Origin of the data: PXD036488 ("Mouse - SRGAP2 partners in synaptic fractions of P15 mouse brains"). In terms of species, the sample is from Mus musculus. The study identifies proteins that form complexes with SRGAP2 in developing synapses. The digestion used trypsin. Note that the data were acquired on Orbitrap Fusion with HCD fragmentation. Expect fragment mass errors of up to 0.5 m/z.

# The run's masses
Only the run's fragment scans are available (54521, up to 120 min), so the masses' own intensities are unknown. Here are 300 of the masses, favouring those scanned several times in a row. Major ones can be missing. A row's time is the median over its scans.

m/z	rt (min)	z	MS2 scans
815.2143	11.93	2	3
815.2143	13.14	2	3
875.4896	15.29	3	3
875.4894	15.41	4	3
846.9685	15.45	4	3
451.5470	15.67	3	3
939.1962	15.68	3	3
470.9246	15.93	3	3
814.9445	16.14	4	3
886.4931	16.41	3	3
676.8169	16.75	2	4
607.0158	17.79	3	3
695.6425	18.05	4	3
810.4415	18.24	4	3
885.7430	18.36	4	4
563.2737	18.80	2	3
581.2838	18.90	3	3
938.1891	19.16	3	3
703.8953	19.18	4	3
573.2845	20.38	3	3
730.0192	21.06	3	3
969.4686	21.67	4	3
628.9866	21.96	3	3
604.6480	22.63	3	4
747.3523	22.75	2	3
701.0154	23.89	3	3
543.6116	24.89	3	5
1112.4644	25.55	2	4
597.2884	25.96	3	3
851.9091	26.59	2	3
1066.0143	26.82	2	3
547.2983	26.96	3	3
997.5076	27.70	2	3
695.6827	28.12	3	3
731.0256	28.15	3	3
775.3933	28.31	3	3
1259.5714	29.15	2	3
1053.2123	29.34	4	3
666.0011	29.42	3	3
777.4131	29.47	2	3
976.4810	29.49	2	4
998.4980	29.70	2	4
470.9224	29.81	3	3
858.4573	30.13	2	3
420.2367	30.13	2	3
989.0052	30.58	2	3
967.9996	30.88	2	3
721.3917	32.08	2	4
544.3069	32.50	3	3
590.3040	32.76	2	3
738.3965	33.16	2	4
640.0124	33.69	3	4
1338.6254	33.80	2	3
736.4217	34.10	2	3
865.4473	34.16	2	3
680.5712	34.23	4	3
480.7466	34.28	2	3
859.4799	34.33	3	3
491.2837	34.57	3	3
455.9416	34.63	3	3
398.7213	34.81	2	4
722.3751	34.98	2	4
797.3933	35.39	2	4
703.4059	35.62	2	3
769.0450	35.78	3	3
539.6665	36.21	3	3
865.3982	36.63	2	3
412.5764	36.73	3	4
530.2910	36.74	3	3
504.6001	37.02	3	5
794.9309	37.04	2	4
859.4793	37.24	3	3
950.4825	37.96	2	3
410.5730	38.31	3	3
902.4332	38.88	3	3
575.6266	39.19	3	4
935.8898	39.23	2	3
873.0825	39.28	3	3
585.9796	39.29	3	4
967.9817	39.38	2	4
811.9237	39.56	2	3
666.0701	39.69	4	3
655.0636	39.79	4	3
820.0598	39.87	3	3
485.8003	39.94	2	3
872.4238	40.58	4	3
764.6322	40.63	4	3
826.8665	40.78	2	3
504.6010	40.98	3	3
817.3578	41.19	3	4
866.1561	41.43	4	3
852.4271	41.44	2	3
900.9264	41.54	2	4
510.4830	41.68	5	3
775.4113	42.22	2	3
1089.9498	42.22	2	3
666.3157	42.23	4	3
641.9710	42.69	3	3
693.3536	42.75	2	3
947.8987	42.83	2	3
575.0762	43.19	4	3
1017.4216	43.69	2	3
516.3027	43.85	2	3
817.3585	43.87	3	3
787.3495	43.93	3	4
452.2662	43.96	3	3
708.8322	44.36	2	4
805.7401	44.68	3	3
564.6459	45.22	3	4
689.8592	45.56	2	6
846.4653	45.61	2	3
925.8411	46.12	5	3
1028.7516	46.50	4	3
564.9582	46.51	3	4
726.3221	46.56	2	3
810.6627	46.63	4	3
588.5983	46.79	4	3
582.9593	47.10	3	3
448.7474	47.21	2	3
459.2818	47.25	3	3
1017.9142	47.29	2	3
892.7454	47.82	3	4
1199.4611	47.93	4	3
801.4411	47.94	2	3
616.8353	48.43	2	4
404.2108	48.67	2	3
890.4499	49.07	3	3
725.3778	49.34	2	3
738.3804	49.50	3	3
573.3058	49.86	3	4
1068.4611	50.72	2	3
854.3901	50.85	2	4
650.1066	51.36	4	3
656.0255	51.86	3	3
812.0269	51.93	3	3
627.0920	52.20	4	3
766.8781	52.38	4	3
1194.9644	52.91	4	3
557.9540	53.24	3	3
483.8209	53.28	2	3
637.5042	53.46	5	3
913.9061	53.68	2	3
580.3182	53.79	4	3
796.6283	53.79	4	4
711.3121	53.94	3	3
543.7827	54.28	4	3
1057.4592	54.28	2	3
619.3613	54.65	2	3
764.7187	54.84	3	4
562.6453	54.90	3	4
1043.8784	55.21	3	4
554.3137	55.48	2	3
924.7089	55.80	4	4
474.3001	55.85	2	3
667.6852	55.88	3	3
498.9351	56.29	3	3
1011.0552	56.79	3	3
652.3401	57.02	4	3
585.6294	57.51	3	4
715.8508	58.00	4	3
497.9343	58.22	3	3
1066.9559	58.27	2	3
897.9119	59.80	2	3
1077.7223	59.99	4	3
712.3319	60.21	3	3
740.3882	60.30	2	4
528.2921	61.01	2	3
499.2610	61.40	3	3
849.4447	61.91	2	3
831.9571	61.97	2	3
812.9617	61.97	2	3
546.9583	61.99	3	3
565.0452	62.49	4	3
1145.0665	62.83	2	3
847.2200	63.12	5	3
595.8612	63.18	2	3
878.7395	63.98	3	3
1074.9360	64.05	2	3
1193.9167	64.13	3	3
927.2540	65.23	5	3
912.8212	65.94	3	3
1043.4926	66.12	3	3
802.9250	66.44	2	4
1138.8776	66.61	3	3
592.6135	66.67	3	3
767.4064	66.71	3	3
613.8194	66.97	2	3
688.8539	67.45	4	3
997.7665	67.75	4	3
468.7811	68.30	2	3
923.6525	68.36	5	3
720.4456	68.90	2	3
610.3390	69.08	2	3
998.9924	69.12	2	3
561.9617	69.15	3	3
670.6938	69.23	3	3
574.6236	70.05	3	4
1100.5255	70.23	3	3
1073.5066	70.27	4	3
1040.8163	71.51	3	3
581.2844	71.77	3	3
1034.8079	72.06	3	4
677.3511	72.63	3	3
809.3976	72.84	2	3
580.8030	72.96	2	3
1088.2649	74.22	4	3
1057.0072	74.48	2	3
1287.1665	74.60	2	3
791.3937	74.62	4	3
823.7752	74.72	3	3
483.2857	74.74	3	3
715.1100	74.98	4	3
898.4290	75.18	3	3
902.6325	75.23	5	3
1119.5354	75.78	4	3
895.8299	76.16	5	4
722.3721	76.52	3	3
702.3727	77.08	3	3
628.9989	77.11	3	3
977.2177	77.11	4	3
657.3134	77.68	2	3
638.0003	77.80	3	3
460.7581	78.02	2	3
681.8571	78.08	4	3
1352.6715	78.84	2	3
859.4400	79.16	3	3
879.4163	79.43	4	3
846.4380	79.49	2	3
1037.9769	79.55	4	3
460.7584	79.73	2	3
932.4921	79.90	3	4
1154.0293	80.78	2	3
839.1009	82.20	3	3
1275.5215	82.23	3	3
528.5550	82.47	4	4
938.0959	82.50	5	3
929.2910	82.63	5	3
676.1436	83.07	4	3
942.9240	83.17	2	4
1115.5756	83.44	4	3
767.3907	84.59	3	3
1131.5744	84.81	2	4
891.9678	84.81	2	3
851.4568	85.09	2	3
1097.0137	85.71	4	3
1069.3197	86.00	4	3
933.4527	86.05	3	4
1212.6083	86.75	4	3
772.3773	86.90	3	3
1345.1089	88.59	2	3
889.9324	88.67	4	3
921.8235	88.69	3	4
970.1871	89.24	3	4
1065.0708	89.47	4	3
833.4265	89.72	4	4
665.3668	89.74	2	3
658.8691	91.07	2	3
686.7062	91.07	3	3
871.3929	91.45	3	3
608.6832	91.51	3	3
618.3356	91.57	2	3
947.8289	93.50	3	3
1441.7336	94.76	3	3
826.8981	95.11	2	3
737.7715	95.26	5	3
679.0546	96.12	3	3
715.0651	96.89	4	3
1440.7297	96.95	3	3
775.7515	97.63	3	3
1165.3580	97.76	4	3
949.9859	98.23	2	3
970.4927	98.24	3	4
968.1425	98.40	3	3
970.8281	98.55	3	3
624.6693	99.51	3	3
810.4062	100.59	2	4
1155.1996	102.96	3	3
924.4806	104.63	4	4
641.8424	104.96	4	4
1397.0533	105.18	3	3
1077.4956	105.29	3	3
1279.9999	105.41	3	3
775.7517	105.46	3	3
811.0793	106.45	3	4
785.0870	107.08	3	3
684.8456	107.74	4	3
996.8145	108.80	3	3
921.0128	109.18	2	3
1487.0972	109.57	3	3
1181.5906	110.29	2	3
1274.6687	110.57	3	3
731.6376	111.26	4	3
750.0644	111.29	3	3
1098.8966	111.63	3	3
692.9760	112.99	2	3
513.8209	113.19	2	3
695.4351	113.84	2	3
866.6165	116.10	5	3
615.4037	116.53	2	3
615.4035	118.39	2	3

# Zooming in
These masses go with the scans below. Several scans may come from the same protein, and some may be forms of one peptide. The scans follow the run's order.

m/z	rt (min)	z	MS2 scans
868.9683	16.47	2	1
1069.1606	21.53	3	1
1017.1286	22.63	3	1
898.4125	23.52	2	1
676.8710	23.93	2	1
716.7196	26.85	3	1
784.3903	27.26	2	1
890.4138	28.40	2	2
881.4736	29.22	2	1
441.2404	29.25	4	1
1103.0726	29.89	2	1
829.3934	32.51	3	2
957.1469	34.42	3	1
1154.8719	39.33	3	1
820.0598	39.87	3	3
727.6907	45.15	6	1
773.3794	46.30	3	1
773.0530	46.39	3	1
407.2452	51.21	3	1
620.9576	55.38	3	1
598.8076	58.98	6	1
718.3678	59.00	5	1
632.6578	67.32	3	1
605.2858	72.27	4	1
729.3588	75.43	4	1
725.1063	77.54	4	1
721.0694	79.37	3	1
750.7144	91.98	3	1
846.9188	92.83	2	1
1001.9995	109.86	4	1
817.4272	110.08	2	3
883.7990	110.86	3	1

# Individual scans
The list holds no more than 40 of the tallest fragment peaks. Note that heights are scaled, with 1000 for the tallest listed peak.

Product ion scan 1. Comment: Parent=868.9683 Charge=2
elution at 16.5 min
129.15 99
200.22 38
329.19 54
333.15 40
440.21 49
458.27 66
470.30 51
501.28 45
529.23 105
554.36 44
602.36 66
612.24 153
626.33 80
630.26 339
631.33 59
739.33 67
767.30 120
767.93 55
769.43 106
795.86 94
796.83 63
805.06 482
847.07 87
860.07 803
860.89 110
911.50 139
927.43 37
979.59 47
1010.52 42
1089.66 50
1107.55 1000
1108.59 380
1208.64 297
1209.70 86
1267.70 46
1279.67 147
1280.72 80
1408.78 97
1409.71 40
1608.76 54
Proposed peptide: KAEEATPVTALRHEGK
Reliability: firm, 99%
Not ruled out: none
Source protein: Band 4.1-like protein 3 (Epb41l3, Q9WV92)
Peak annotations: 129.15 -> y1-H2O, 200.22 -> b2, 329.19 -> b3, 333.15 -> y3, 440.21 -> b4-H2O, 458.27 -> b4, 470.30 -> y4, 501.28 -> a5, 529.23 -> b5, 554.36 -> y10^2, 602.36 -> a6, 612.24 -> b6-H2O, 626.33 -> y5, 630.26 -> b6, 739.33 -> y6, 767.30 -> b14^2, 769.43 -> y14^2, 795.86 -> b15^2 or y15-H2O^2, 805.06 -> y15^2, 860.07 -> parent-H2O^2, 911.50 -> y8, 927.43 -> b9, 1010.52 -> y9, 1089.66 -> y10-H2O, 1107.55 -> y10, 1108.59 -> y10 iso1, 1208.64 -> y11, 1209.70 -> y11 iso1, 1267.70 -> b12, 1279.67 -> y12, 1280.72 -> y12 iso1, 1408.78 -> y13, 1409.71 -> y13 iso1, 1608.76 -> y15

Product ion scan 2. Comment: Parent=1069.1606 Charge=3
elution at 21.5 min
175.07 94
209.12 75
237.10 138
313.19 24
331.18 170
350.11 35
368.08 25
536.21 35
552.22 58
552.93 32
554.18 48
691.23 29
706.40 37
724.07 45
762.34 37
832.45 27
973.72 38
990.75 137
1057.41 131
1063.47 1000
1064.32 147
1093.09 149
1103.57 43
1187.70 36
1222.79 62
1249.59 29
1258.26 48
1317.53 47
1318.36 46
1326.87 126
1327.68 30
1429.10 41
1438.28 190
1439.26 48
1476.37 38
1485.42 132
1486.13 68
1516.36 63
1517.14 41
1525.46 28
Proposed peptide: HVMSVHASGDASHTARDEVDAAESTPTDRR
Reliability: good, 90%
Not ruled out: none
Source protein: Band 4.1-like protein 3 (Epb41l3, Q9WV92)
Peak annotations: 175.07 -> y1, 209.12 -> a2, 237.10 -> b2, 313.19 -> y2-H2O, 331.18 -> y2, 350.11 -> b3-H2O, 368.08 -> b3, 536.21 -> b5-H2O, 552.22 -> y10^2, 554.18 -> b5, 691.23 -> b6, 762.34 -> b7, 832.45 -> y7, 990.75 -> y28^3, 1057.41 -> y19^2, 1063.47 -> parent-H2O^3, 1093.09 -> y20^2, 1103.57 -> y10, 1187.70 -> b23^2, 1258.26 -> y24^2, 1326.87 -> y25^2, 1429.10 -> b28-H2O^2, 1438.28 -> b28^2, 1485.42 -> y28^2, 1516.36 -> b29^2

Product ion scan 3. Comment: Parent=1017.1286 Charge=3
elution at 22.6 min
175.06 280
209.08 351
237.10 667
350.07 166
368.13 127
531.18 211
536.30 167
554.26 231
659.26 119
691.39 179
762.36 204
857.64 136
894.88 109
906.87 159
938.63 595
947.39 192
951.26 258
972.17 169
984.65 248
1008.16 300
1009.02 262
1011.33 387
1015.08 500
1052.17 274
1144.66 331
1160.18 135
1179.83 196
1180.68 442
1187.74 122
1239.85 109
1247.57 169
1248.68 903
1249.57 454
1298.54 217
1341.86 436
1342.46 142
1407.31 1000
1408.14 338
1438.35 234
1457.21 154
Compared with scan 2, this peptide measures about 156.10 Da lighter. Recurring here: that scan's b2, b3, b5, b6, b7, b23^2, b28^2 and y1. Moved by the same mass, divided by the ion's charge: that scan's y10 to 947.39 (y9 here), y20^2 to 1015.08 (y19^2 here), y24^2 to 1179.83 (y23^2 here), y25^2 to 1248.68 (y24^2 here), y28^2 to 1407.31 (y27^2 here).
Proposed peptide: HVMSVHASGDASHTARDEVDAAESTPTDR
Reliability: good, 90%
Not ruled out: none
Source protein: Band 4.1-like protein 3 (Epb41l3, Q9WV92)
Peak annotations: 175.06 -> y1, 209.08 -> a2, 237.10 -> b2, 350.07 -> b3-H2O, 368.13 -> b3, 536.30 -> b5-H2O, 554.26 -> b5, 659.26 -> y6-NH3 or b13^2, 691.39 -> b6, 762.36 -> b7, 894.88 -> y26^3, 938.63 -> y27^3, 947.39 -> y9, 1011.33 -> parent-H2O^3, 1015.08 -> y19^2, 1052.17 -> b20^2, 1144.66 -> y22^2, 1179.83 -> y23^2, 1187.74 -> b23^2, 1248.68 -> y24^2, 1298.54 -> b13-H2O or y25^2, 1341.86 -> y26^2, 1407.31 -> y27^2, 1438.35 -> b28^2

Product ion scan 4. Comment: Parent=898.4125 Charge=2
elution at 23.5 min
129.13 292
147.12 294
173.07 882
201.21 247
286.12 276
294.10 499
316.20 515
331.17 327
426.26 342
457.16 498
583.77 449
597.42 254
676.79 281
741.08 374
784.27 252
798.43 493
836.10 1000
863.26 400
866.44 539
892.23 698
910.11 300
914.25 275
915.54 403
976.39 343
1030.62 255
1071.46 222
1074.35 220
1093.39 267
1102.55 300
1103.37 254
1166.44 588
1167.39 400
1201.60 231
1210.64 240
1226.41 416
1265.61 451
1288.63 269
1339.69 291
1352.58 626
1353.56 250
Proposed peptide: SLDGASVSENHEIYM(ox)K
Reliability: firm, 99%
Not ruled out: none
Source protein: Band 4.1-like protein 3 (Epb41l3, Q9WV92)
Peak annotations: 129.13 -> y1-H2O, 147.12 -> y1, 173.07 -> a2, 201.21 -> b2, 294.10 -> y2, 316.20 -> b3, 426.26 -> b5-H2O, 457.16 -> y3, 583.77 -> y9^2, 676.79 -> y11^2, 741.08 -> y13^2, 798.43 -> y14^2, 836.10 -> y6, 1166.44 -> y9, 1167.39 -> y9 iso1, 1226.41 -> b12, 1265.61 -> y10, 1339.69 -> b13, 1352.58 -> y11, 1353.56 -> y11 iso1

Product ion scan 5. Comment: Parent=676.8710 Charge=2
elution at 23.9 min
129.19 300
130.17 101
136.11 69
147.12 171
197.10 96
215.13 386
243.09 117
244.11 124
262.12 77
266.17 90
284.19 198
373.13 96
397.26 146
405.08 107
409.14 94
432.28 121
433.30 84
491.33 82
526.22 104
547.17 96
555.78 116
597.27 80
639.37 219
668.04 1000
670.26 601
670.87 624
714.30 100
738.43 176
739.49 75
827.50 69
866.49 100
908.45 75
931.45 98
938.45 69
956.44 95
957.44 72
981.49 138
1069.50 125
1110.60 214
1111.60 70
Proposed peptide: ELEDKVIELHK
Reliability: good, 90%
Not ruled out: none
Source protein: Band 4.1-like protein 3 (Epb41l3, Q9WV92)
Peak annotations: 129.19 -> y1-H2O, 147.12 -> y1, 215.13 -> a2, 243.09 -> b2, 266.17 -> y2-H2O, 284.19 -> y2, 397.26 -> y3, 491.33 -> y8^2, 526.22 -> y4, 555.78 -> y9^2, 597.27 -> b5-H2O, 639.37 -> y5, 668.04 -> parent-H2O^2, 714.30 -> b6, 738.43 -> y6, 739.49 -> y6 iso1, 827.50 -> b7, 866.49 -> y7, 938.45 -> b8-H2O, 956.44 -> b8, 957.44 -> b8 iso1, 981.49 -> y8, 1069.50 -> b9, 1110.60 -> y9, 1111.60 -> y9 iso1

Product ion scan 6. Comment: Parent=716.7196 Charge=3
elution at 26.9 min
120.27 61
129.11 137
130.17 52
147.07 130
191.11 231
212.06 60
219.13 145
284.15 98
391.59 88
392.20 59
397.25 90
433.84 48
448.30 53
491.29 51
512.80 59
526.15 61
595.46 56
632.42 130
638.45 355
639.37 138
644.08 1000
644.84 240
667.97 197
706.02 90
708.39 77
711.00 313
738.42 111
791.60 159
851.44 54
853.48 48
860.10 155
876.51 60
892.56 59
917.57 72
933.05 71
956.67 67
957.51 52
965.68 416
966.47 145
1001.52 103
Relative to scan 5, the neutral mass is about 795.41 Da heavier. Recurring here: scan 5's y1, y2, y3, y4, y5, y6 and y8^2.
Proposed peptide: FAPNHTKELEDKVIELHK
Reliability: firm, 99%
Not ruled out: none
Source protein: Band 4.1-like protein 3 (Epb41l3, Q9WV92)
Peak annotations: 129.11 -> y1-H2O, 147.07 -> y1, 191.11 -> a2, 219.13 -> b2, 284.15 -> y2, 397.25 -> y3, 433.84 -> y7^2, 491.29 -> y8^2, 526.15 -> y4, 639.37 -> y5, 644.08 -> y16^3, 706.02 -> b12^2, 711.00 -> parent-H2O^3, 738.42 -> y6, 791.60 -> y13^2, 860.10 -> y14^2, 876.51 -> b15^2, 933.05 -> b16^2, 956.67 -> y16-H2O^2, 965.68 -> y16^2, 1001.52 -> b17^2 or y17^2

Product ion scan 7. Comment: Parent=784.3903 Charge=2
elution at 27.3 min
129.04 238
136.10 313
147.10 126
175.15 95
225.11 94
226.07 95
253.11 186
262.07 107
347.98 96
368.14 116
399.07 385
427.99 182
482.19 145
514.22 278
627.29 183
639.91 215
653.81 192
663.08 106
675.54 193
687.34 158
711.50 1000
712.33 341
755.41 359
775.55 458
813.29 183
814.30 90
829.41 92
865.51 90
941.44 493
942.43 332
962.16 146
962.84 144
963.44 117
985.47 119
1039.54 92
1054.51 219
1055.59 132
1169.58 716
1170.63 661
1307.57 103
Proposed peptide: RIVITGDADIDHDQ
Reliability: firm, 99%
Not ruled out: none
Source protein: Band 4.1-like protein 3 (Epb41l3, Q9WV92) (or a close relative)
Peak annotations: 129.04 -> a1 or y1-H2O, 147.10 -> y1, 253.11 -> b2-NH3, 262.07 -> y2, 399.07 -> y3, 482.19 -> b4, 514.22 -> y4, 627.29 -> y5, 653.81 -> b12^2, 711.50 -> b13^2, 755.41 -> b7, 775.55 -> parent-H2O^2, 813.29 -> y7, 814.30 -> y7 iso1, 941.44 -> b9, 942.43 -> b9 iso1, 985.47 -> y9, 1054.51 -> b10, 1055.59 -> b10 iso1, 1169.58 -> b11, 1170.63 -> b11 iso1

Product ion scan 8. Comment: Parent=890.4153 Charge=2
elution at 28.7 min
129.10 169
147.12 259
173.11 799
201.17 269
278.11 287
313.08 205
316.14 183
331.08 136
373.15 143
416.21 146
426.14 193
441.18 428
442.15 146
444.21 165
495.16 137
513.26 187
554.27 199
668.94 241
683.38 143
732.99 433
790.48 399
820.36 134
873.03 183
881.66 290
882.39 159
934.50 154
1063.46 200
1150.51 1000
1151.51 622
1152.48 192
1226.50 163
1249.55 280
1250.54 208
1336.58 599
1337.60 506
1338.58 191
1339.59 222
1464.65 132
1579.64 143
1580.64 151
Against scan 4, this peptide measures about 15.99 Da lighter. Shared peaks include that scan's b2, b3, b12, b13 and y1. Moved by the same mass: that scan's y2 to 278.11, y3 to 441.18, y6 to 820.36, y9 to 1150.51, y10 to 1249.55.
Proposed peptide: SLDGASVSENHEIYMK
Reliability: firm, 99%
Not ruled out: none
Source protein: Band 4.1-like protein 3 (Epb41l3, Q9WV92)
Peak annotations: 129.10 -> y1-H2O, 147.12 -> y1, 173.11 -> a2, 201.17 -> b2, 278.11 -> y2, 316.14 -> b3, 373.15 -> b4, 416.21 -> a5, 426.14 -> b5-H2O, 441.18 -> y3, 442.15 -> y3 iso1, 444.21 -> b5, 513.26 -> b6-H2O, 554.27 -> y4, 668.94 -> y11^2, 683.38 -> y5, 732.99 -> y13^2, 790.48 -> y14^2, 820.36 -> y6, 881.66 -> parent-H2O^2, 882.39 -> parent-NH3^2, 934.50 -> y7, 1063.46 -> y8, 1150.51 -> y9, 1151.51 -> y9 iso1, 1226.50 -> b12, 1249.55 -> y10, 1250.54 -> y10 iso1, 1336.58 -> y11, 1337.60 -> y11 iso1, 1339.59 -> b13, 1464.65 -> y13, 1579.64 -> y14, 1580.64 -> y14 iso1

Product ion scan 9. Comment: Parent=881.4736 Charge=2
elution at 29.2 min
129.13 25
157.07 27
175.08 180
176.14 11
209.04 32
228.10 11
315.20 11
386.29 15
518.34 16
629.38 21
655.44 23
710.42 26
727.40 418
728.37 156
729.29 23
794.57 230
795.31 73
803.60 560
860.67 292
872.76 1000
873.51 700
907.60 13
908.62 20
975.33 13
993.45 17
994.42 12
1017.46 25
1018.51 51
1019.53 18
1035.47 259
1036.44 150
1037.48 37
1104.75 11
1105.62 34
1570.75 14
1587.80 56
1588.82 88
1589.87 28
Proposed peptide: RASALIDRPAPYFER
Reliability: good, 90%
Not ruled out: none
Source protein: Band 4.1-like protein 3 (Epb41l3, Q9WV92)
Peak annotations: 129.13 -> a1, 157.07 -> y1-H2O, 175.08 -> y1, 228.10 -> b2, 315.20 -> b3, 710.42 -> b7-NH3, 727.40 -> b7, 728.37 -> b7 iso1, 794.57 -> b14^2 or y14-H2O^2, 803.60 -> y14^2, 872.76 -> parent-H2O^2, 1017.46 -> y8-H2O, 1018.51 -> y8-NH3, 1019.53 -> y8-NH3 iso1, 1035.47 -> y8, 1036.44 -> y8 iso1, 1570.75 -> b14-NH3, 1588.82 -> y14-NH3, 1589.87 -> y14-NH3 iso1

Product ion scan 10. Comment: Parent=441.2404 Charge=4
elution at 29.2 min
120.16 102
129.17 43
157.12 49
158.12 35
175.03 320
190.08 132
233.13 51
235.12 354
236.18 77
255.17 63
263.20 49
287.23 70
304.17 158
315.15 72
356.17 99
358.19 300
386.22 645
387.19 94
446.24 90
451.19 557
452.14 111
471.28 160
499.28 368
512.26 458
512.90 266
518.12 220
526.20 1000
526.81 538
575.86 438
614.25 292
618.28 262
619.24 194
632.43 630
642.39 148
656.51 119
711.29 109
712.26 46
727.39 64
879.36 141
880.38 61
Same neutral mass as scan 9, in a different charge state and at about the same time. The peaks in common include that scan's b3, b7 and y1.
Proposed peptide: RASALIDRPAPYFER
Reliability: firm, 99%
Not ruled out: none
Source protein: Band 4.1-like protein 3 (Epb41l3, Q9WV92)
Peak annotations: 120.16 -> imm. F, 129.17 -> a1, 157.12 -> y1-H2O, 175.03 -> y1, 304.17 -> y2, 315.15 -> b3, 356.17 -> y5^2, 358.19 -> a4, 386.22 -> b4, 387.19 -> b4 iso1, 451.19 -> y3, 452.14 -> y3 iso1, 471.28 -> a5, 499.28 -> b5, 512.26 -> y13^3, 518.12 -> y8^2, 526.20 -> b10^2, 575.86 -> y9^2, 614.25 -> y4, 632.43 -> y10^2, 656.51 -> b12^2, 711.29 -> y5, 712.26 -> y5 iso1, 727.39 -> b7, 879.36 -> y7, 880.38 -> y7 iso1

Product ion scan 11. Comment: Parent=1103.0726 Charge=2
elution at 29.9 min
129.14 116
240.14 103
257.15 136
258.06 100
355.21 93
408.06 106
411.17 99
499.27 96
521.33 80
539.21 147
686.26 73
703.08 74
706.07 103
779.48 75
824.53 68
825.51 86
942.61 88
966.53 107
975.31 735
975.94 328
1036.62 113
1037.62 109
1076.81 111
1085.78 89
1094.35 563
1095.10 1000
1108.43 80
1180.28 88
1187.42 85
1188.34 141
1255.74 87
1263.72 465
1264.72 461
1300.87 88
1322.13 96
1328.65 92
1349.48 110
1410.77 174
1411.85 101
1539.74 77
Proposed peptide: QQPALEQFPEAAAHSTPVKR
Reliability: good, 90%
Not ruled out: none
Source protein: Band 4.1-like protein 3 (Epb41l3, Q9WV92)
Peak annotations: 240.14 -> b2-NH3, 257.15 -> b2, 408.06 -> b4-NH3, 499.27 -> y4, 521.33 -> b5-NH3, 706.07 -> y13^2, 824.53 -> y7, 825.51 -> y15-H2O^2, 942.61 -> b8, 966.53 -> y9, 975.31 -> y18^2, 1037.62 -> y10, 1094.35 -> parent-H2O^2, 1263.72 -> y12, 1264.72 -> y12 iso1, 1410.77 -> y13, 1411.85 -> y13 iso1

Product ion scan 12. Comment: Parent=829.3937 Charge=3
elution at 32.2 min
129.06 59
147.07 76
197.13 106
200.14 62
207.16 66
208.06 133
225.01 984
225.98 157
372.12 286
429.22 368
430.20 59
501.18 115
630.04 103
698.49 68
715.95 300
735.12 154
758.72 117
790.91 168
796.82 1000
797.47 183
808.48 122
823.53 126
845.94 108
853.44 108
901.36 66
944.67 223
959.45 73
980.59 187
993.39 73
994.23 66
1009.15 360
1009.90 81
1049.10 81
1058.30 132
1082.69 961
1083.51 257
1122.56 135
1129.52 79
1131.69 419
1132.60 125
Proposed peptide: SHFESSTVRVESTSVGSIS(ph)PGGAK
Reliability: fair, 65%
Not ruled out: SHFESSTVRVESTSVGS(ph)ISPGGAK (speculative, 5%); SHFESSTVRVES(ph)TSVGSISPGGAK (speculative, 5%); other (speculative, 25%)
The site of the modification is ambiguous.
Source protein: Band 4.1-like protein 3 (Epb41l3, Q9WV92), if the peptide is right
Peak annotations, assuming the first: 129.06 -> y1-H2O, 147.07 -> y1, 197.13 -> a2, 200.14 -> y2-H2O, 207.16 -> b2-H2O, 208.06 -> b2-NH3, 225.01 -> b2, 372.12 -> b3, 429.22 -> y5, 430.20 -> y5 iso1, 501.18 -> b4, 698.49 -> y8-H3PO4, 796.82 -> parent-H3PO4^3, 797.47 -> y16-H2O^2, 808.48 -> b15-H2O^2, 823.53 -> parent-H2O^3, 845.94 -> b16^2, 853.44 -> y9, 901.36 -> y19-H3PO4^2, 944.67 -> y20-H3PO4^2, 980.59 -> b19-H3PO4^2, 993.39 -> y20^2, 1009.15 -> y21-H3PO4^2, 1049.10 -> y21-H2O^2, 1058.30 -> y21^2, 1082.69 -> y22-H3PO4^2, 1122.56 -> y22-H2O^2 or y12-H2O, 1129.52 -> y13-H3PO4, 1131.69 -> y22^2

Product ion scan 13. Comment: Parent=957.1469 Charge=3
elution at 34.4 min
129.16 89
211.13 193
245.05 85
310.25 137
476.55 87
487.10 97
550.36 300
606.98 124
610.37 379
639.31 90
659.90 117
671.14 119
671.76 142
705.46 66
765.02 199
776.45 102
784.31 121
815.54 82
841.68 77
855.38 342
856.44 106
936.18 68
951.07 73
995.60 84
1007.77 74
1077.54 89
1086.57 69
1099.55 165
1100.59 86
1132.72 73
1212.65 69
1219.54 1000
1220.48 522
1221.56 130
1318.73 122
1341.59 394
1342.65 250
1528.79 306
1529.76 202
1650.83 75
Proposed peptide: LAARQEDAPM(ox)IEPLVPEETKQSSGEK
Reliability: good, 90%
Not ruled out: none
Source protein: Band 4.1-like protein 3 (Epb41l3, Q9WV92)
Peak annotations: 476.55 -> b9^2, 550.36 -> b10^2, 606.98 -> b11^2, 610.37 -> y11^2, 659.90 -> y12^2, 671.76 -> b12^2, 765.02 -> y14^2, 776.45 -> b14^2, 784.31 -> b7, 855.38 -> b8, 856.44 -> b8 iso1, 1007.77 -> y18^2, 1099.55 -> b10, 1100.59 -> b10 iso1, 1212.65 -> b11, 1219.54 -> y11, 1220.48 -> y11 iso1, 1318.73 -> y12, 1341.59 -> b12, 1342.65 -> b12 iso1, 1528.79 -> y14, 1529.76 -> y14 iso1, 1650.83 -> b15

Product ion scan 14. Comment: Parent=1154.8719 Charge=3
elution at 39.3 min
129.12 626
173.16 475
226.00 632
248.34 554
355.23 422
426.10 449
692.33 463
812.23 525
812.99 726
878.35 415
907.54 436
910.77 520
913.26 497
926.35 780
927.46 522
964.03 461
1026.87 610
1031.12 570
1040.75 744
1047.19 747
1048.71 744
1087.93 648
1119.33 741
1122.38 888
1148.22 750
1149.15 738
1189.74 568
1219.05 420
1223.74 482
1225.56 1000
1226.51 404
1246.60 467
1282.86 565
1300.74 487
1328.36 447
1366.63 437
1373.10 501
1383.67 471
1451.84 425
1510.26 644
Proposed peptide: SLDGASVSENHEIYM(ox)KDSVSAAEVGTGQYATTK isolated at M+1
Reliability: tentative, 50%
Not ruled out: other (tentative, 50%)
Source protein: Band 4.1-like protein 3 (Epb41l3, Q9WV92), if the peptide is right
Peak annotations: 129.12 -> y1-H2O, 173.16 -> a2, 248.34 -> y2, 692.33 -> y14^2, 926.35 -> y9, 927.46 -> y9 iso1, 1087.93 -> y31^3, 1119.33 -> b21^2, 1219.05 -> b23^2, 1225.56 -> y12, 1373.10 -> y25^2, 1383.67 -> y14

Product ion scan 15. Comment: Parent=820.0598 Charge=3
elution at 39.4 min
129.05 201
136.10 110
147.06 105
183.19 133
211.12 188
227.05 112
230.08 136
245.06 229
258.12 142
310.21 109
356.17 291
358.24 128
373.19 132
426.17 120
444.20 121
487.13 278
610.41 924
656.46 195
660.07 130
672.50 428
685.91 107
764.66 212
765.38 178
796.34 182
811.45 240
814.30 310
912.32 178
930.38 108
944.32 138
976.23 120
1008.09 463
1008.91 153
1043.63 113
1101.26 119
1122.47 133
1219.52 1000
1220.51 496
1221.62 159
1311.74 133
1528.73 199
Compared with scan 13, the neutral mass is about 411.26 Da lighter. The peaks in common include scan 13's y11, y11^2, y14, y14^2 and y18^2. Shifted by that mass: that scan's b7 to 373.19 (b3 here), b8 to 444.20 (b4 here), b12 to 930.38 (b8 here).
Proposed peptide: QEDAPM(ox)IEPLVPEETKQSSGEK
Reliability: good, 90%
Not ruled out: none
Source protein: Band 4.1-like protein 3 (Epb41l3, Q9WV92)
Peak annotations: 129.05 -> y1-H2O, 147.06 -> y1, 230.08 -> a2, 258.12 -> b2 or y2-H2O, 356.17 -> b3-NH3, 373.19 -> b3, 426.17 -> b4-H2O, 444.20 -> b4, 610.41 -> y11^2, 660.07 -> y12^2 or b12-H2O^2, 672.50 -> y18^3, 764.66 -> y14^2, 814.30 -> parent-H2O^3, 912.32 -> b8-H2O or b16^2, 930.38 -> b8, 976.23 -> b17^2 or y9-NH3, 1008.09 -> y18^2, 1043.63 -> y19^2, 1101.26 -> y20^2, 1122.47 -> y10, 1219.52 -> y11, 1220.51 -> y11 iso1, 1528.73 -> y14

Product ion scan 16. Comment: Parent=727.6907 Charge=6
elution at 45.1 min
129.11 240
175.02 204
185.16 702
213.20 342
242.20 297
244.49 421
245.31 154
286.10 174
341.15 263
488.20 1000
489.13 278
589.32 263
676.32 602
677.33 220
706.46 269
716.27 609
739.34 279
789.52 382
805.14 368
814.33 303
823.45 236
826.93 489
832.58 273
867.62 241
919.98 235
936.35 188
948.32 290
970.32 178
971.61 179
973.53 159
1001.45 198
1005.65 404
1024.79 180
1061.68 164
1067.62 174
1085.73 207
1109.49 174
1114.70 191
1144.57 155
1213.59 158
Proposed peptide: VLQETILVEERHVMSVHASGDASHTARDEVDAAESTPTDR isolated at M+2
Reliability: good, 90%
Not ruled out: none
Source protein: Band 4.1-like protein 3 (Epb41l3, Q9WV92)
Peak annotations: 175.02 -> y1, 185.16 -> a2, 213.20 -> b2, 244.49 -> y4^2, 286.10 -> b5^2 or y5-H2O^2, 341.15 -> b3, 488.20 -> y4, 489.13 -> y4 iso1, 589.32 -> y5, 676.32 -> y6, 677.33 -> y6 iso1, 739.34 -> b20^3, 867.62 -> y16^2, 971.61 -> y28^3, 1144.57 -> y22^2

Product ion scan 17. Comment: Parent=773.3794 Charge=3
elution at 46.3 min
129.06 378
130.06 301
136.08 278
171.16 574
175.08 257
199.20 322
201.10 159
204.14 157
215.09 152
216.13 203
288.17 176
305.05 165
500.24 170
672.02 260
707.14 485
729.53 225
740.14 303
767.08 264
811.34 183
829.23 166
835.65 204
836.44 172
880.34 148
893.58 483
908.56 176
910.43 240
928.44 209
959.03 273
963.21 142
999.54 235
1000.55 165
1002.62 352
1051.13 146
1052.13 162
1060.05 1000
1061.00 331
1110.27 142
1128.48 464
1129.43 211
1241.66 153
Proposed peptide: VVDSMDNVDKVVQEREDALR isolated at M+1
Reliability: tentative, 40%
Not ruled out: VVDSMDN(deam)VDKVVQEREDALR (speculative, 30%); VVDSMDNVDKVVQ(deam)EREDALR (speculative, 10%); other (speculative, 20%)
Source protein: Large ribosomal subunit protein uL29m (Mrpl47, Q8K2Y7), if the peptide is right
Peak annotations, assuming the first: 171.16 -> a2, 175.08 -> y1, 199.20 -> b2, 201.10 -> b4^2, 288.17 -> y2, 672.02 -> y11^2, 707.14 -> y18^3, 729.53 -> y12^2, 740.14 -> y19^3, 767.08 -> parent-H2O^3, 893.58 -> y15^2, 959.03 -> y16^2, 999.54 -> y8-NH3, 1000.55 -> y8-NH3 iso1, 1002.62 -> y17^2, 1051.13 -> y18-H2O^2, 1060.05 -> y18^2

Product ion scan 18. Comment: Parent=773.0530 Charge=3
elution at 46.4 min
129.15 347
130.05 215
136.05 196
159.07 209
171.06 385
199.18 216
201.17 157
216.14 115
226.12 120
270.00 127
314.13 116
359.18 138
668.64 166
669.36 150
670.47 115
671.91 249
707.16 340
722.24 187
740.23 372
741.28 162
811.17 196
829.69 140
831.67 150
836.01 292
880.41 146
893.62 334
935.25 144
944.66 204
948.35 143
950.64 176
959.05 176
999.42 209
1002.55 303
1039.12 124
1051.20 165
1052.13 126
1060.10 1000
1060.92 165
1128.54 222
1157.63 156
Proposed peptide: VVDSMDNVDKVVQEREDALR
Reliability: good, 90%
Not ruled out: none
Source protein: Large ribosomal subunit protein uL29m (Mrpl47, Q8K2Y7)
Peak annotations: 171.06 -> a2, 199.18 -> b2, 314.13 -> b3, 359.18 -> y3, 671.91 -> y11^2, 707.16 -> y18^3, 740.23 -> y19^3, 836.01 -> y14^2, 893.62 -> y15^2, 959.05 -> y16^2, 999.42 -> y8-NH3, 1002.55 -> y17^2, 1051.20 -> y18-H2O^2, 1060.10 -> y18^2

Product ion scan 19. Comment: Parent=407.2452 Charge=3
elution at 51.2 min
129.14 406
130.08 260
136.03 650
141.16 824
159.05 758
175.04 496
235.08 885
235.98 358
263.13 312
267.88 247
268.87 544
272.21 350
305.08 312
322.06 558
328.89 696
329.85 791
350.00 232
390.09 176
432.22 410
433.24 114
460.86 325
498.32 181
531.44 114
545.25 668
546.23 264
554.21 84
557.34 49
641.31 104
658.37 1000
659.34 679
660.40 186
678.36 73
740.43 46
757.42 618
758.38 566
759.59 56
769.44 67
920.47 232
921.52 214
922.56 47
Proposed peptide: LWYVLLKER
Reliability: firm, 99%
Not ruled out: none
Source protein: Large ribosomal subunit protein uL29m (Mrpl47, Q8K2Y7)
Peak annotations: 136.03 -> imm. Y, 159.05 -> imm. W, 175.04 -> y1, 272.21 -> a2, 329.85 -> y5^2, 432.22 -> y3, 433.24 -> y3 iso1, 460.86 -> y7^2, 545.25 -> y4, 546.23 -> y4 iso1, 554.21 -> y8^2, 641.31 -> y5-NH3, 658.37 -> y5, 740.43 -> y6-NH3, 757.42 -> y6, 920.47 -> y7

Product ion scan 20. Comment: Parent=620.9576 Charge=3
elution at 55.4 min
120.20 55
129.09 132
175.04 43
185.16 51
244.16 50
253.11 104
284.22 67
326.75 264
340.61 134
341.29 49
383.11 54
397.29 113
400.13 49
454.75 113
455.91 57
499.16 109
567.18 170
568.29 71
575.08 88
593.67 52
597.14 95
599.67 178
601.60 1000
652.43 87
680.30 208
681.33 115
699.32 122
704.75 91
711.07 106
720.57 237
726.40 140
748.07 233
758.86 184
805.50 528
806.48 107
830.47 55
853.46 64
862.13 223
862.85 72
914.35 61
Proposed peptide: HDFIGEFTSTFKEM(ox)R
Reliability: firm, 99%
Not ruled out: none
Source protein: Copine-4 (Cpne4, Q8BLR2)
Peak annotations: 120.20 -> imm. F, 175.04 -> y1, 253.11 -> b2, 400.13 -> b3, 699.32 -> b6, 726.40 -> y5, 853.46 -> y14-H2O^2, 862.85 -> y14^2, 914.35 -> y7

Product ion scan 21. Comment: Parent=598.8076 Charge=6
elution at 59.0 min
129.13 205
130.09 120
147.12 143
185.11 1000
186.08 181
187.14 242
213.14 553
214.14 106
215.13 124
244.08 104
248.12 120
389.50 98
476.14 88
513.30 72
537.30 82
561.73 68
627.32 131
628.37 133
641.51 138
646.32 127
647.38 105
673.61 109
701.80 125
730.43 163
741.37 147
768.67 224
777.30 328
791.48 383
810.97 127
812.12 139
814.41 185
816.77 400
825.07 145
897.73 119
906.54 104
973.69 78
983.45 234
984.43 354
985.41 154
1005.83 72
Proposed peptide: IVITGDADIDHDQALAQAIKEAKEQHPDMSVTK
Reliability: good, 90%
Not ruled out: none
Source protein: Band 4.1-like protein 3 (Epb41l3, Q9WV92)
Peak annotations: 129.13 -> y1-H2O, 147.12 -> y1, 185.11 -> a2, 213.14 -> b2, 248.12 -> y2, 389.50 -> y7^2, 777.30 -> y7, 814.41 -> y14^2, 825.07 -> b16^2, 897.73 -> y24^3 or y16-H2O^2, 906.54 -> y16^2, 973.69 -> y26^3, 1005.83 -> y18^2

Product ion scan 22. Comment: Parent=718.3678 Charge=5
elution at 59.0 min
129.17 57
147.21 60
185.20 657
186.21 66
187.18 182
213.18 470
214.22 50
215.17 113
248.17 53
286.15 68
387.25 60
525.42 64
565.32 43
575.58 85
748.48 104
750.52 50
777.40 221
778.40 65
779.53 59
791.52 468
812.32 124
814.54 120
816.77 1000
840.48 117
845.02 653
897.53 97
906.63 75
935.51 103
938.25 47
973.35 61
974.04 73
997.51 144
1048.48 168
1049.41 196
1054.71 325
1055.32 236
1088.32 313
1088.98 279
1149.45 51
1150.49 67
Same neutral mass as scan 21, at another charge and at about the same time. Shared peaks include that scan's b2, y1, y2, y7, y14^2 and y16^2.
Proposed peptide: IVITGDADIDHDQALAQAIKEAKEQHPDMSVTK
Reliability: good, 90%
Not ruled out: none
Source protein: Band 4.1-like protein 3 (Epb41l3, Q9WV92)
Peak annotations: 129.17 -> y1-H2O, 147.21 -> y1, 185.20 -> a2, 213.18 -> b2, 248.17 -> y2, 565.32 -> y5, 750.52 -> y13^2, 777.40 -> y7, 778.40 -> y7 iso1, 814.54 -> y14^2, 906.63 -> y16^2, 935.51 -> y25^3, 1054.71 -> y29^3, 1088.32 -> y30^3, 1150.49 -> b11

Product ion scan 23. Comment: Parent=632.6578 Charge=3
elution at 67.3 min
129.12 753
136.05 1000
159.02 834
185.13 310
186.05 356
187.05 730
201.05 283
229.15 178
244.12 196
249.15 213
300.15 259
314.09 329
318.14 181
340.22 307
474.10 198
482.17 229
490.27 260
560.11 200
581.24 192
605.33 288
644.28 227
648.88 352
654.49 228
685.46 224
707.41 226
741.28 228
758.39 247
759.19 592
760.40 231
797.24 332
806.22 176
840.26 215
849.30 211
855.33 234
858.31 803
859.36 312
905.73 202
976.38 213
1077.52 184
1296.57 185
Proposed peptide: SVLAEVPNQVVDYYNGK isolated at M+1
Reliability: good, 90%
Not ruled out: none
Source protein: Copine-4 (Cpne4, Q8BLR2)
Peak annotations: 129.12 -> y1-H2O, 136.05 -> imm. Y, 159.02 -> a2, 186.05 -> y2-H2O, 187.05 -> b2, 300.15 -> b3 or y3-H2O, 318.14 -> y3, 482.17 -> b5-H2O, 581.24 -> b6-H2O, 644.28 -> y5, 648.88 -> y11^2, 741.28 -> y6-H2O, 759.19 -> y6, 840.26 -> y7-H2O, 855.33 -> y15^2, 858.31 -> y7, 859.36 -> y7 iso1, 1296.57 -> y11

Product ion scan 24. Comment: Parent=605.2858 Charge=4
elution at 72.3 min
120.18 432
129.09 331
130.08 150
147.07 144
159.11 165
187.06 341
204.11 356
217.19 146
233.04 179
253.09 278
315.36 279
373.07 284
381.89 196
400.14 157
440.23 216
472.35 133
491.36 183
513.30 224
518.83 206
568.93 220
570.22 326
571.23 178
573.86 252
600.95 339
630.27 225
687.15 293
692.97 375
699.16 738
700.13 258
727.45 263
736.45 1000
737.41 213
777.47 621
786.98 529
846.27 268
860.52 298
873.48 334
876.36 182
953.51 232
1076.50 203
Against scan 20, the neutral mass is about 557.26 Da heavier. Shared peaks include that scan's b2, b3 and b6.
Proposed peptide: HDFIGEFTSTFKEMRGAMEGK
Reliability: firm, 99%
Not ruled out: none
Source protein: Copine-4 (Cpne4, Q8BLR2)
Peak annotations: 120.18 -> imm. F, 129.09 -> y1-H2O, 147.07 -> y1, 187.06 -> y2-NH3, 204.11 -> y2, 253.09 -> b2, 400.14 -> b3, 440.23 -> y8^2, 491.36 -> y13^3, 513.30 -> b4, 568.93 -> y10^2, 570.22 -> b5, 600.95 -> parent-H2O^4, 692.97 -> y12^2, 699.16 -> b6, 700.13 -> b6 iso1, 727.45 -> y13-H2O^2, 736.45 -> y13^2, 786.98 -> y14^2, 846.27 -> b7, 860.52 -> y15^2, 953.51 -> y17^2

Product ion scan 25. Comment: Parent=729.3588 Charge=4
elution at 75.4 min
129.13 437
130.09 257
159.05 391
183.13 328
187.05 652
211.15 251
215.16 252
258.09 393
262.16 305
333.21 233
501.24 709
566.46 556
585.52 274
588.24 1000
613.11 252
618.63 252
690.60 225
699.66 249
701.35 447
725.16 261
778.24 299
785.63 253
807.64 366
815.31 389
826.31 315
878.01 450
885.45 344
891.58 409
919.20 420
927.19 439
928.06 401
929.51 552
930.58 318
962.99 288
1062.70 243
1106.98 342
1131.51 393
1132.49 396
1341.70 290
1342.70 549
Proposed peptide: M(ox)NDDATQQLVHRTEVVMNNLSPAWK isolated at M+1
Reliability: good, 90%
Not ruled out: none
Source protein: Copine-4 (Cpne4, Q8BLR2)
Peak annotations: 129.13 -> y1-H2O, 159.05 -> imm. W, 262.16 -> b2, 333.21 -> y2, 501.24 -> y4, 585.52 -> b15^3, 588.24 -> y5, 618.63 -> b16^3, 701.35 -> y6, 815.31 -> y7, 878.01 -> b15^2, 891.58 -> y15^2, 927.19 -> b16^2, 929.51 -> y8, 930.58 -> y8 iso1, 1106.98 -> b19^2, 1132.49 -> b10

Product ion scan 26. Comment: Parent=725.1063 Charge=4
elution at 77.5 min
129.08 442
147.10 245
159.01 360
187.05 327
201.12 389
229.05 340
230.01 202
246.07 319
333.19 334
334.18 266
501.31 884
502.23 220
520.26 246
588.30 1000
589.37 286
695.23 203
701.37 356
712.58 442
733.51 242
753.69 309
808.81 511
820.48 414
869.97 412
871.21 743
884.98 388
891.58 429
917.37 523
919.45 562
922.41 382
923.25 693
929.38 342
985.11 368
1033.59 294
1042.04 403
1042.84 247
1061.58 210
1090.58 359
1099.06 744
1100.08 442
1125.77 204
Proposed peptide: MNDDATQQLVHRTEVVMNNLSPAWK
Reliability: firm, 99%
Not ruled out: none
Source protein: Copine-4 (Cpne4, Q8BLR2)
Peak annotations: 129.08 -> y1-H2O, 147.10 -> y1, 159.01 -> imm. W, 246.07 -> b2, 333.19 -> y2, 501.31 -> y4, 502.23 -> y4 iso1, 588.30 -> y5, 589.37 -> y5 iso1, 695.23 -> b18^3, 701.37 -> y6, 820.48 -> b14^2, 869.97 -> b15^2, 884.98 -> y23^3, 891.58 -> y15^2, 919.45 -> b16^2, 929.38 -> y8, 985.11 -> b17^2, 1042.04 -> b18^2, 1061.58 -> y18^2, 1099.06 -> b19^2, 1125.77 -> y19^2

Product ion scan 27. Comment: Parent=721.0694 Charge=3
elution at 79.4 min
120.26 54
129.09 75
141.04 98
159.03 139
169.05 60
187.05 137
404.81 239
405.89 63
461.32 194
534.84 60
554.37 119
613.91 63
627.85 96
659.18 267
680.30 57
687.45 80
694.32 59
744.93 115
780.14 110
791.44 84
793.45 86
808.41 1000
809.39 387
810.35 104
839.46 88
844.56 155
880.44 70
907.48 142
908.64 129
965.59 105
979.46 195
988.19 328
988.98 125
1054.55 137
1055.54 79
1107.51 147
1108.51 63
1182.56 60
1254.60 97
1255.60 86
Proposed peptide: GEPVLRDIVQFVPFRNFK
Reliability: good, 90%
Not ruled out: none
Source protein: Copine-4 (Cpne4, Q8BLR2)
Peak annotations: 129.09 -> y1-H2O, 159.03 -> a2, 169.05 -> b2-H2O, 187.05 -> b2, 404.81 -> y6^2, 554.37 -> b10^2, 627.85 -> b11^2, 659.18 -> y16^3, 694.32 -> y5-NH3, 791.44 -> y6-NH3, 808.41 -> y6, 809.39 -> y6 iso1, 880.44 -> b8, 907.48 -> y7, 979.46 -> b9, 988.19 -> y16^2, 1054.55 -> y8, 1055.54 -> y8 iso1, 1107.51 -> b10, 1108.51 -> b10 iso1, 1182.56 -> y9, 1254.60 -> b11, 1255.60 -> b11 iso1

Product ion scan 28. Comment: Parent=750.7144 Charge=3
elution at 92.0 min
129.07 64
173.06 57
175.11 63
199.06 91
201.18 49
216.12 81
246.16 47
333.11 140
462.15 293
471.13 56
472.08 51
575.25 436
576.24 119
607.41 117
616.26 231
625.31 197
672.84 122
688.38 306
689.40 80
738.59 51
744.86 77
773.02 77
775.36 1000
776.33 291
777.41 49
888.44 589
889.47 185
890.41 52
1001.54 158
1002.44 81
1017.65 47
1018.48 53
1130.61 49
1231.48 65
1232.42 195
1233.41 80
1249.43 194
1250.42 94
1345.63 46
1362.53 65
Proposed peptide: QSSGEKLMDGSEILSLLESAR
Reliability: firm, 99%
Not ruled out: none
Source protein: Band 4.1-like protein 3 (Epb41l3, Q9WV92)
Peak annotations: 175.11 -> y1, 199.06 -> b2-NH3, 216.12 -> b2, 246.16 -> y2, 333.11 -> y3, 462.15 -> y4, 471.13 -> b5-H2O, 575.25 -> y5, 576.24 -> y5 iso1, 616.26 -> b12-H2O^2, 625.31 -> b12^2, 672.84 -> b13-H2O^2, 688.38 -> y6, 689.40 -> y6 iso1, 738.59 -> b14^2, 744.86 -> parent-H2O^3, 773.02 -> b15-H2O^2, 775.36 -> y7, 776.33 -> y7 iso1, 888.44 -> y8, 889.47 -> y8 iso1, 1001.54 -> y9, 1002.44 -> y9 iso1, 1018.48 -> y19^2, 1130.61 -> y10, 1231.48 -> b12-H2O, 1232.42 -> b12-NH3, 1233.41 -> b12-NH3 iso1, 1249.43 -> b12, 1250.42 -> b12 iso1, 1345.63 -> b13-NH3, 1362.53 -> b13

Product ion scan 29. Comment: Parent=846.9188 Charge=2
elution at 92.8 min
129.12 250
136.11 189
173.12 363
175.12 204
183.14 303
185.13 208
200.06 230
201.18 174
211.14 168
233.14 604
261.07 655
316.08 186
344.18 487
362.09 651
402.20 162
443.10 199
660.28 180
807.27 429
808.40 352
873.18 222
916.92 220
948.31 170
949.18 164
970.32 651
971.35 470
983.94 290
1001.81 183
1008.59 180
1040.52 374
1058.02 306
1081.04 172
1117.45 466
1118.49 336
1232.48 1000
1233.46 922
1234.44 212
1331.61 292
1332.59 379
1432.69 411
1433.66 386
Proposed peptide: LFTVDFYFEEVQR
Reliability: firm, 99%
Not ruled out: none
Source protein: Copine-4 (Cpne4, Q8BLR2)
Peak annotations: 136.11 -> imm. Y, 175.12 -> y1, 233.14 -> a2, 261.07 -> b2, 344.18 -> b3-H2O, 362.09 -> b3, 402.20 -> y3, 443.10 -> b4-H2O, 660.28 -> y5, 807.27 -> y6, 970.32 -> y7, 971.35 -> y7 iso1, 1117.45 -> y8, 1118.49 -> y8 iso1, 1232.48 -> y9, 1233.46 -> y9 iso1, 1331.61 -> y10, 1432.69 -> y11, 1433.66 -> y11 iso1

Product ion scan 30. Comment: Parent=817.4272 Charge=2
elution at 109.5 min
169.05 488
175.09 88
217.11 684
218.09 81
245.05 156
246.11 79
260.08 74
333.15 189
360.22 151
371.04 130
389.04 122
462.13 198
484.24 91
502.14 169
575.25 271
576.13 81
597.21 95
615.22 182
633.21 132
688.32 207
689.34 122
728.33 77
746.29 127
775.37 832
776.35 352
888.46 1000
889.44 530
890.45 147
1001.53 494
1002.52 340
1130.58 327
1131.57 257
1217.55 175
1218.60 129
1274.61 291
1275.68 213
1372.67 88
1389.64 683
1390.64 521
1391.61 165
Against scan 28, this peptide measures about 616.28 Da lighter. Shared peaks include that scan's y3, y4, y5, y6, y7, y8, y9 and y10. Shifted by that mass: that scan's b12 to 633.21 (b6 here), b13 to 746.29 (b7 here).
Proposed peptide: LMDGSEILSLLESAR
Reliability: firm, 99%
Not ruled out: none
Source protein: Band 4.1-like protein 3 (Epb41l3, Q9WV92)
Peak annotations: 175.09 -> y1, 217.11 -> a2, 245.05 -> b2, 246.11 -> y2, 333.15 -> y3, 360.22 -> b3, 389.04 -> a4, 462.13 -> y4, 575.25 -> y5, 576.13 -> y5 iso1, 615.22 -> b6-H2O, 633.21 -> b6, 688.32 -> y6, 689.34 -> y6 iso1, 728.33 -> b7-H2O, 746.29 -> b7, 775.37 -> y7, 776.35 -> y7 iso1, 888.46 -> y8, 889.44 -> y8 iso1, 1001.53 -> y9, 1002.52 -> y9 iso1, 1130.58 -> y10, 1131.57 -> y10 iso1, 1217.55 -> y11, 1218.60 -> y11 iso1, 1274.61 -> y12, 1275.68 -> y12 iso1, 1372.67 -> y13-NH3, 1389.64 -> y13, 1390.64 -> y13 iso1

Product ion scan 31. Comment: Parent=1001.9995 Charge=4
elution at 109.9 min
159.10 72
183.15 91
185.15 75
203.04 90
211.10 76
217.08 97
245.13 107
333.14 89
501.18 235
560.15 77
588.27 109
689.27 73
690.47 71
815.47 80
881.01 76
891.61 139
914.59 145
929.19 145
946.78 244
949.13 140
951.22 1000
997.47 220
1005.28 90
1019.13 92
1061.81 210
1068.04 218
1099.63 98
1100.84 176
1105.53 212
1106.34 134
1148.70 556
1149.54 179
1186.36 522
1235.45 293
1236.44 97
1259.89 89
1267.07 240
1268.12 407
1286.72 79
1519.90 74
Proposed peptide: SDPFLEIFRMNDDATQQLVHRTEVVMNNLSPAWK isolated at M+3
Reliability: good, 95%
Not ruled out: none
Source protein: Copine-4 (Cpne4, Q8BLR2)
Peak annotations: 159.10 -> imm. W, 185.15 -> b2-H2O, 203.04 -> b2, 333.14 -> y2, 501.18 -> y4, 560.15 -> b5, 588.27 -> y5, 689.27 -> b6, 815.47 -> y7, 891.61 -> y15^2, 929.19 -> y8, 949.13 -> b8, 997.47 -> y17^2, 1005.28 -> b17^2, 1061.81 -> y18^2 or b18^2, 1105.53 -> b9, 1106.34 -> b9 iso1, 1148.70 -> y29^3, 1186.36 -> y30^3

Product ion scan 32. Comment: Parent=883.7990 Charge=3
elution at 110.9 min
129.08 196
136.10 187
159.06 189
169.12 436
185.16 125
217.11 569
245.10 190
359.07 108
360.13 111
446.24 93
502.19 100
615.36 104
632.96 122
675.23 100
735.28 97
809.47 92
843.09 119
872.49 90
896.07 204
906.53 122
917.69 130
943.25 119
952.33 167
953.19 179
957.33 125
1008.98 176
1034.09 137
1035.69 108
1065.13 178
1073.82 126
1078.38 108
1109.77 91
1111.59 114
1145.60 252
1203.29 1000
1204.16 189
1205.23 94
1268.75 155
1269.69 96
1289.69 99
Compared with scan 30, this peptide measures about 1015.54 Da heavier. Shared peaks include that scan's b2, b3 and b6.
Proposed peptide: LMDGSEILSLLESARKPTEFIGGVS
Reliability: firm, 99%
Not ruled out: none
Source protein: Band 4.1-like protein 3 (Epb41l3, Q9WV92)
Peak annotations: 217.11 -> a2, 245.10 -> b2, 360.13 -> b3, 632.96 -> b6, 675.23 -> y13^2, 809.47 -> y8, 872.49 -> b16^2, 896.07 -> y17^2, 906.53 -> y9, 952.33 -> y18^2, 1008.98 -> y19^2, 1073.82 -> y20^2, 1109.77 -> b20^2, 1145.60 -> y22^2, 1203.29 -> y23^2, 1268.75 -> y24^2

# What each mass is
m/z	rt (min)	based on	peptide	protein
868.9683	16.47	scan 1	KAEEATPVTALRHEGK	Epb41l3
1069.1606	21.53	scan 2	HVMSVHASGDASHTARDEVDAAESTPTDRR	Epb41l3
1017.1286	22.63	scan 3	HVMSVHASGDASHTARDEVDAAESTPTDR	Epb41l3
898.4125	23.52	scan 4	SLDGASVSENHEIYM(ox)K	Epb41l3
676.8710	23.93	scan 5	ELEDKVIELHK	Epb41l3
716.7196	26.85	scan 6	FAPNHTKELEDKVIELHK	Epb41l3
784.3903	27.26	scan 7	RIVITGDADIDHDQ	Epb41l3 (or a close relative)
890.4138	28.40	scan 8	SLDGASVSENHEIYMK	Epb41l3
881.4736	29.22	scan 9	RASALIDRPAPYFER	Epb41l3
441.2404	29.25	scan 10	RASALIDRPAPYFER	Epb41l3
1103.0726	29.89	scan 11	QQPALEQFPEAAAHSTPVKR	Epb41l3
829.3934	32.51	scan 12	SHFESSTVRVESTSVGSIS(ph)PGGAK (uncertain)	Epb41l3, if the peptide is right
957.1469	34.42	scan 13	LAARQEDAPM(ox)IEPLVPEETKQSSGEK	Epb41l3
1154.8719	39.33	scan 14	SLDGASVSENHEIYM(ox)KDSVSAAEVGTGQYATTK isolated at M+1 (uncertain)	Epb41l3, if the peptide is right
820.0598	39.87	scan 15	QEDAPM(ox)IEPLVPEETKQSSGEK	Epb41l3
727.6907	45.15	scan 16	VLQETILVEERHVMSVHASGDASHTARDEVDAAESTPTDR isolated at M+2	Epb41l3
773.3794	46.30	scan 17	VVDSMDNVDKVVQEREDALR isolated at M+1 (only a guess)	Mrpl47, if the peptide is right
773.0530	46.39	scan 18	VVDSMDNVDKVVQEREDALR	Mrpl47
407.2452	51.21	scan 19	LWYVLLKER	Mrpl47
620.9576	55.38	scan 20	HDFIGEFTSTFKEM(ox)R	Cpne4
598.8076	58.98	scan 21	IVITGDADIDHDQALAQAIKEAKEQHPDMSVTK	Epb41l3
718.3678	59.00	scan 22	IVITGDADIDHDQALAQAIKEAKEQHPDMSVTK	Epb41l3
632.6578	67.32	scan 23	SVLAEVPNQVVDYYNGK isolated at M+1	Cpne4
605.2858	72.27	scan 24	HDFIGEFTSTFKEMRGAMEGK	Cpne4
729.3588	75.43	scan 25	M(ox)NDDATQQLVHRTEVVMNNLSPAWK isolated at M+1	Cpne4
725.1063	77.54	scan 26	MNDDATQQLVHRTEVVMNNLSPAWK	Cpne4
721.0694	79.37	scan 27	GEPVLRDIVQFVPFRNFK	Cpne4
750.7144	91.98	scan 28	QSSGEKLMDGSEILSLLESAR	Epb41l3
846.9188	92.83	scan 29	LFTVDFYFEEVQR	Cpne4
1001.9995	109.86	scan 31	SDPFLEIFRMNDDATQQLVHRTEVVMNNLSPAWK isolated at M+3	Cpne4
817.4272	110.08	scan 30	LMDGSEILSLLESAR	Epb41l3
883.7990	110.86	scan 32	LMDGSEILSLLESARKPTEFIGGVS	Epb41l3

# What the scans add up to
- Scans 1, 2, 3, 4, 5, 6, 7, 8, 9, 10, 11, 13, 15, 16, 21, 22, 28, 30 and 32: 16 peptides of Band 4.1-like protein 3 (Epb41l3, Q9WV92). These scans cover residues 49-68, 263-280, 426-440, 451-466, 513-528, 605-655, 690-730 and 880-913 of its 929 residues. 1 of the peptides could also come from a close relative. Scans 12 and 14 may belong here too.
- Scans 18 and 19: 2 peptides of Large ribosomal subunit protein uL29m (Mrpl47, Q8K2Y7). These scans cover residues 103-111 and 137-156 of its 252 residues. Scan 17 may belong here too.
- Scans 20, 23, 24, 25, 26, 27, 29 and 31: 7 peptides of Copine-4 (Cpne4, Q8BLR2). These scans cover residues 78-90, 175-208, 239-259, 495-512 and 522-538 of its 557 residues.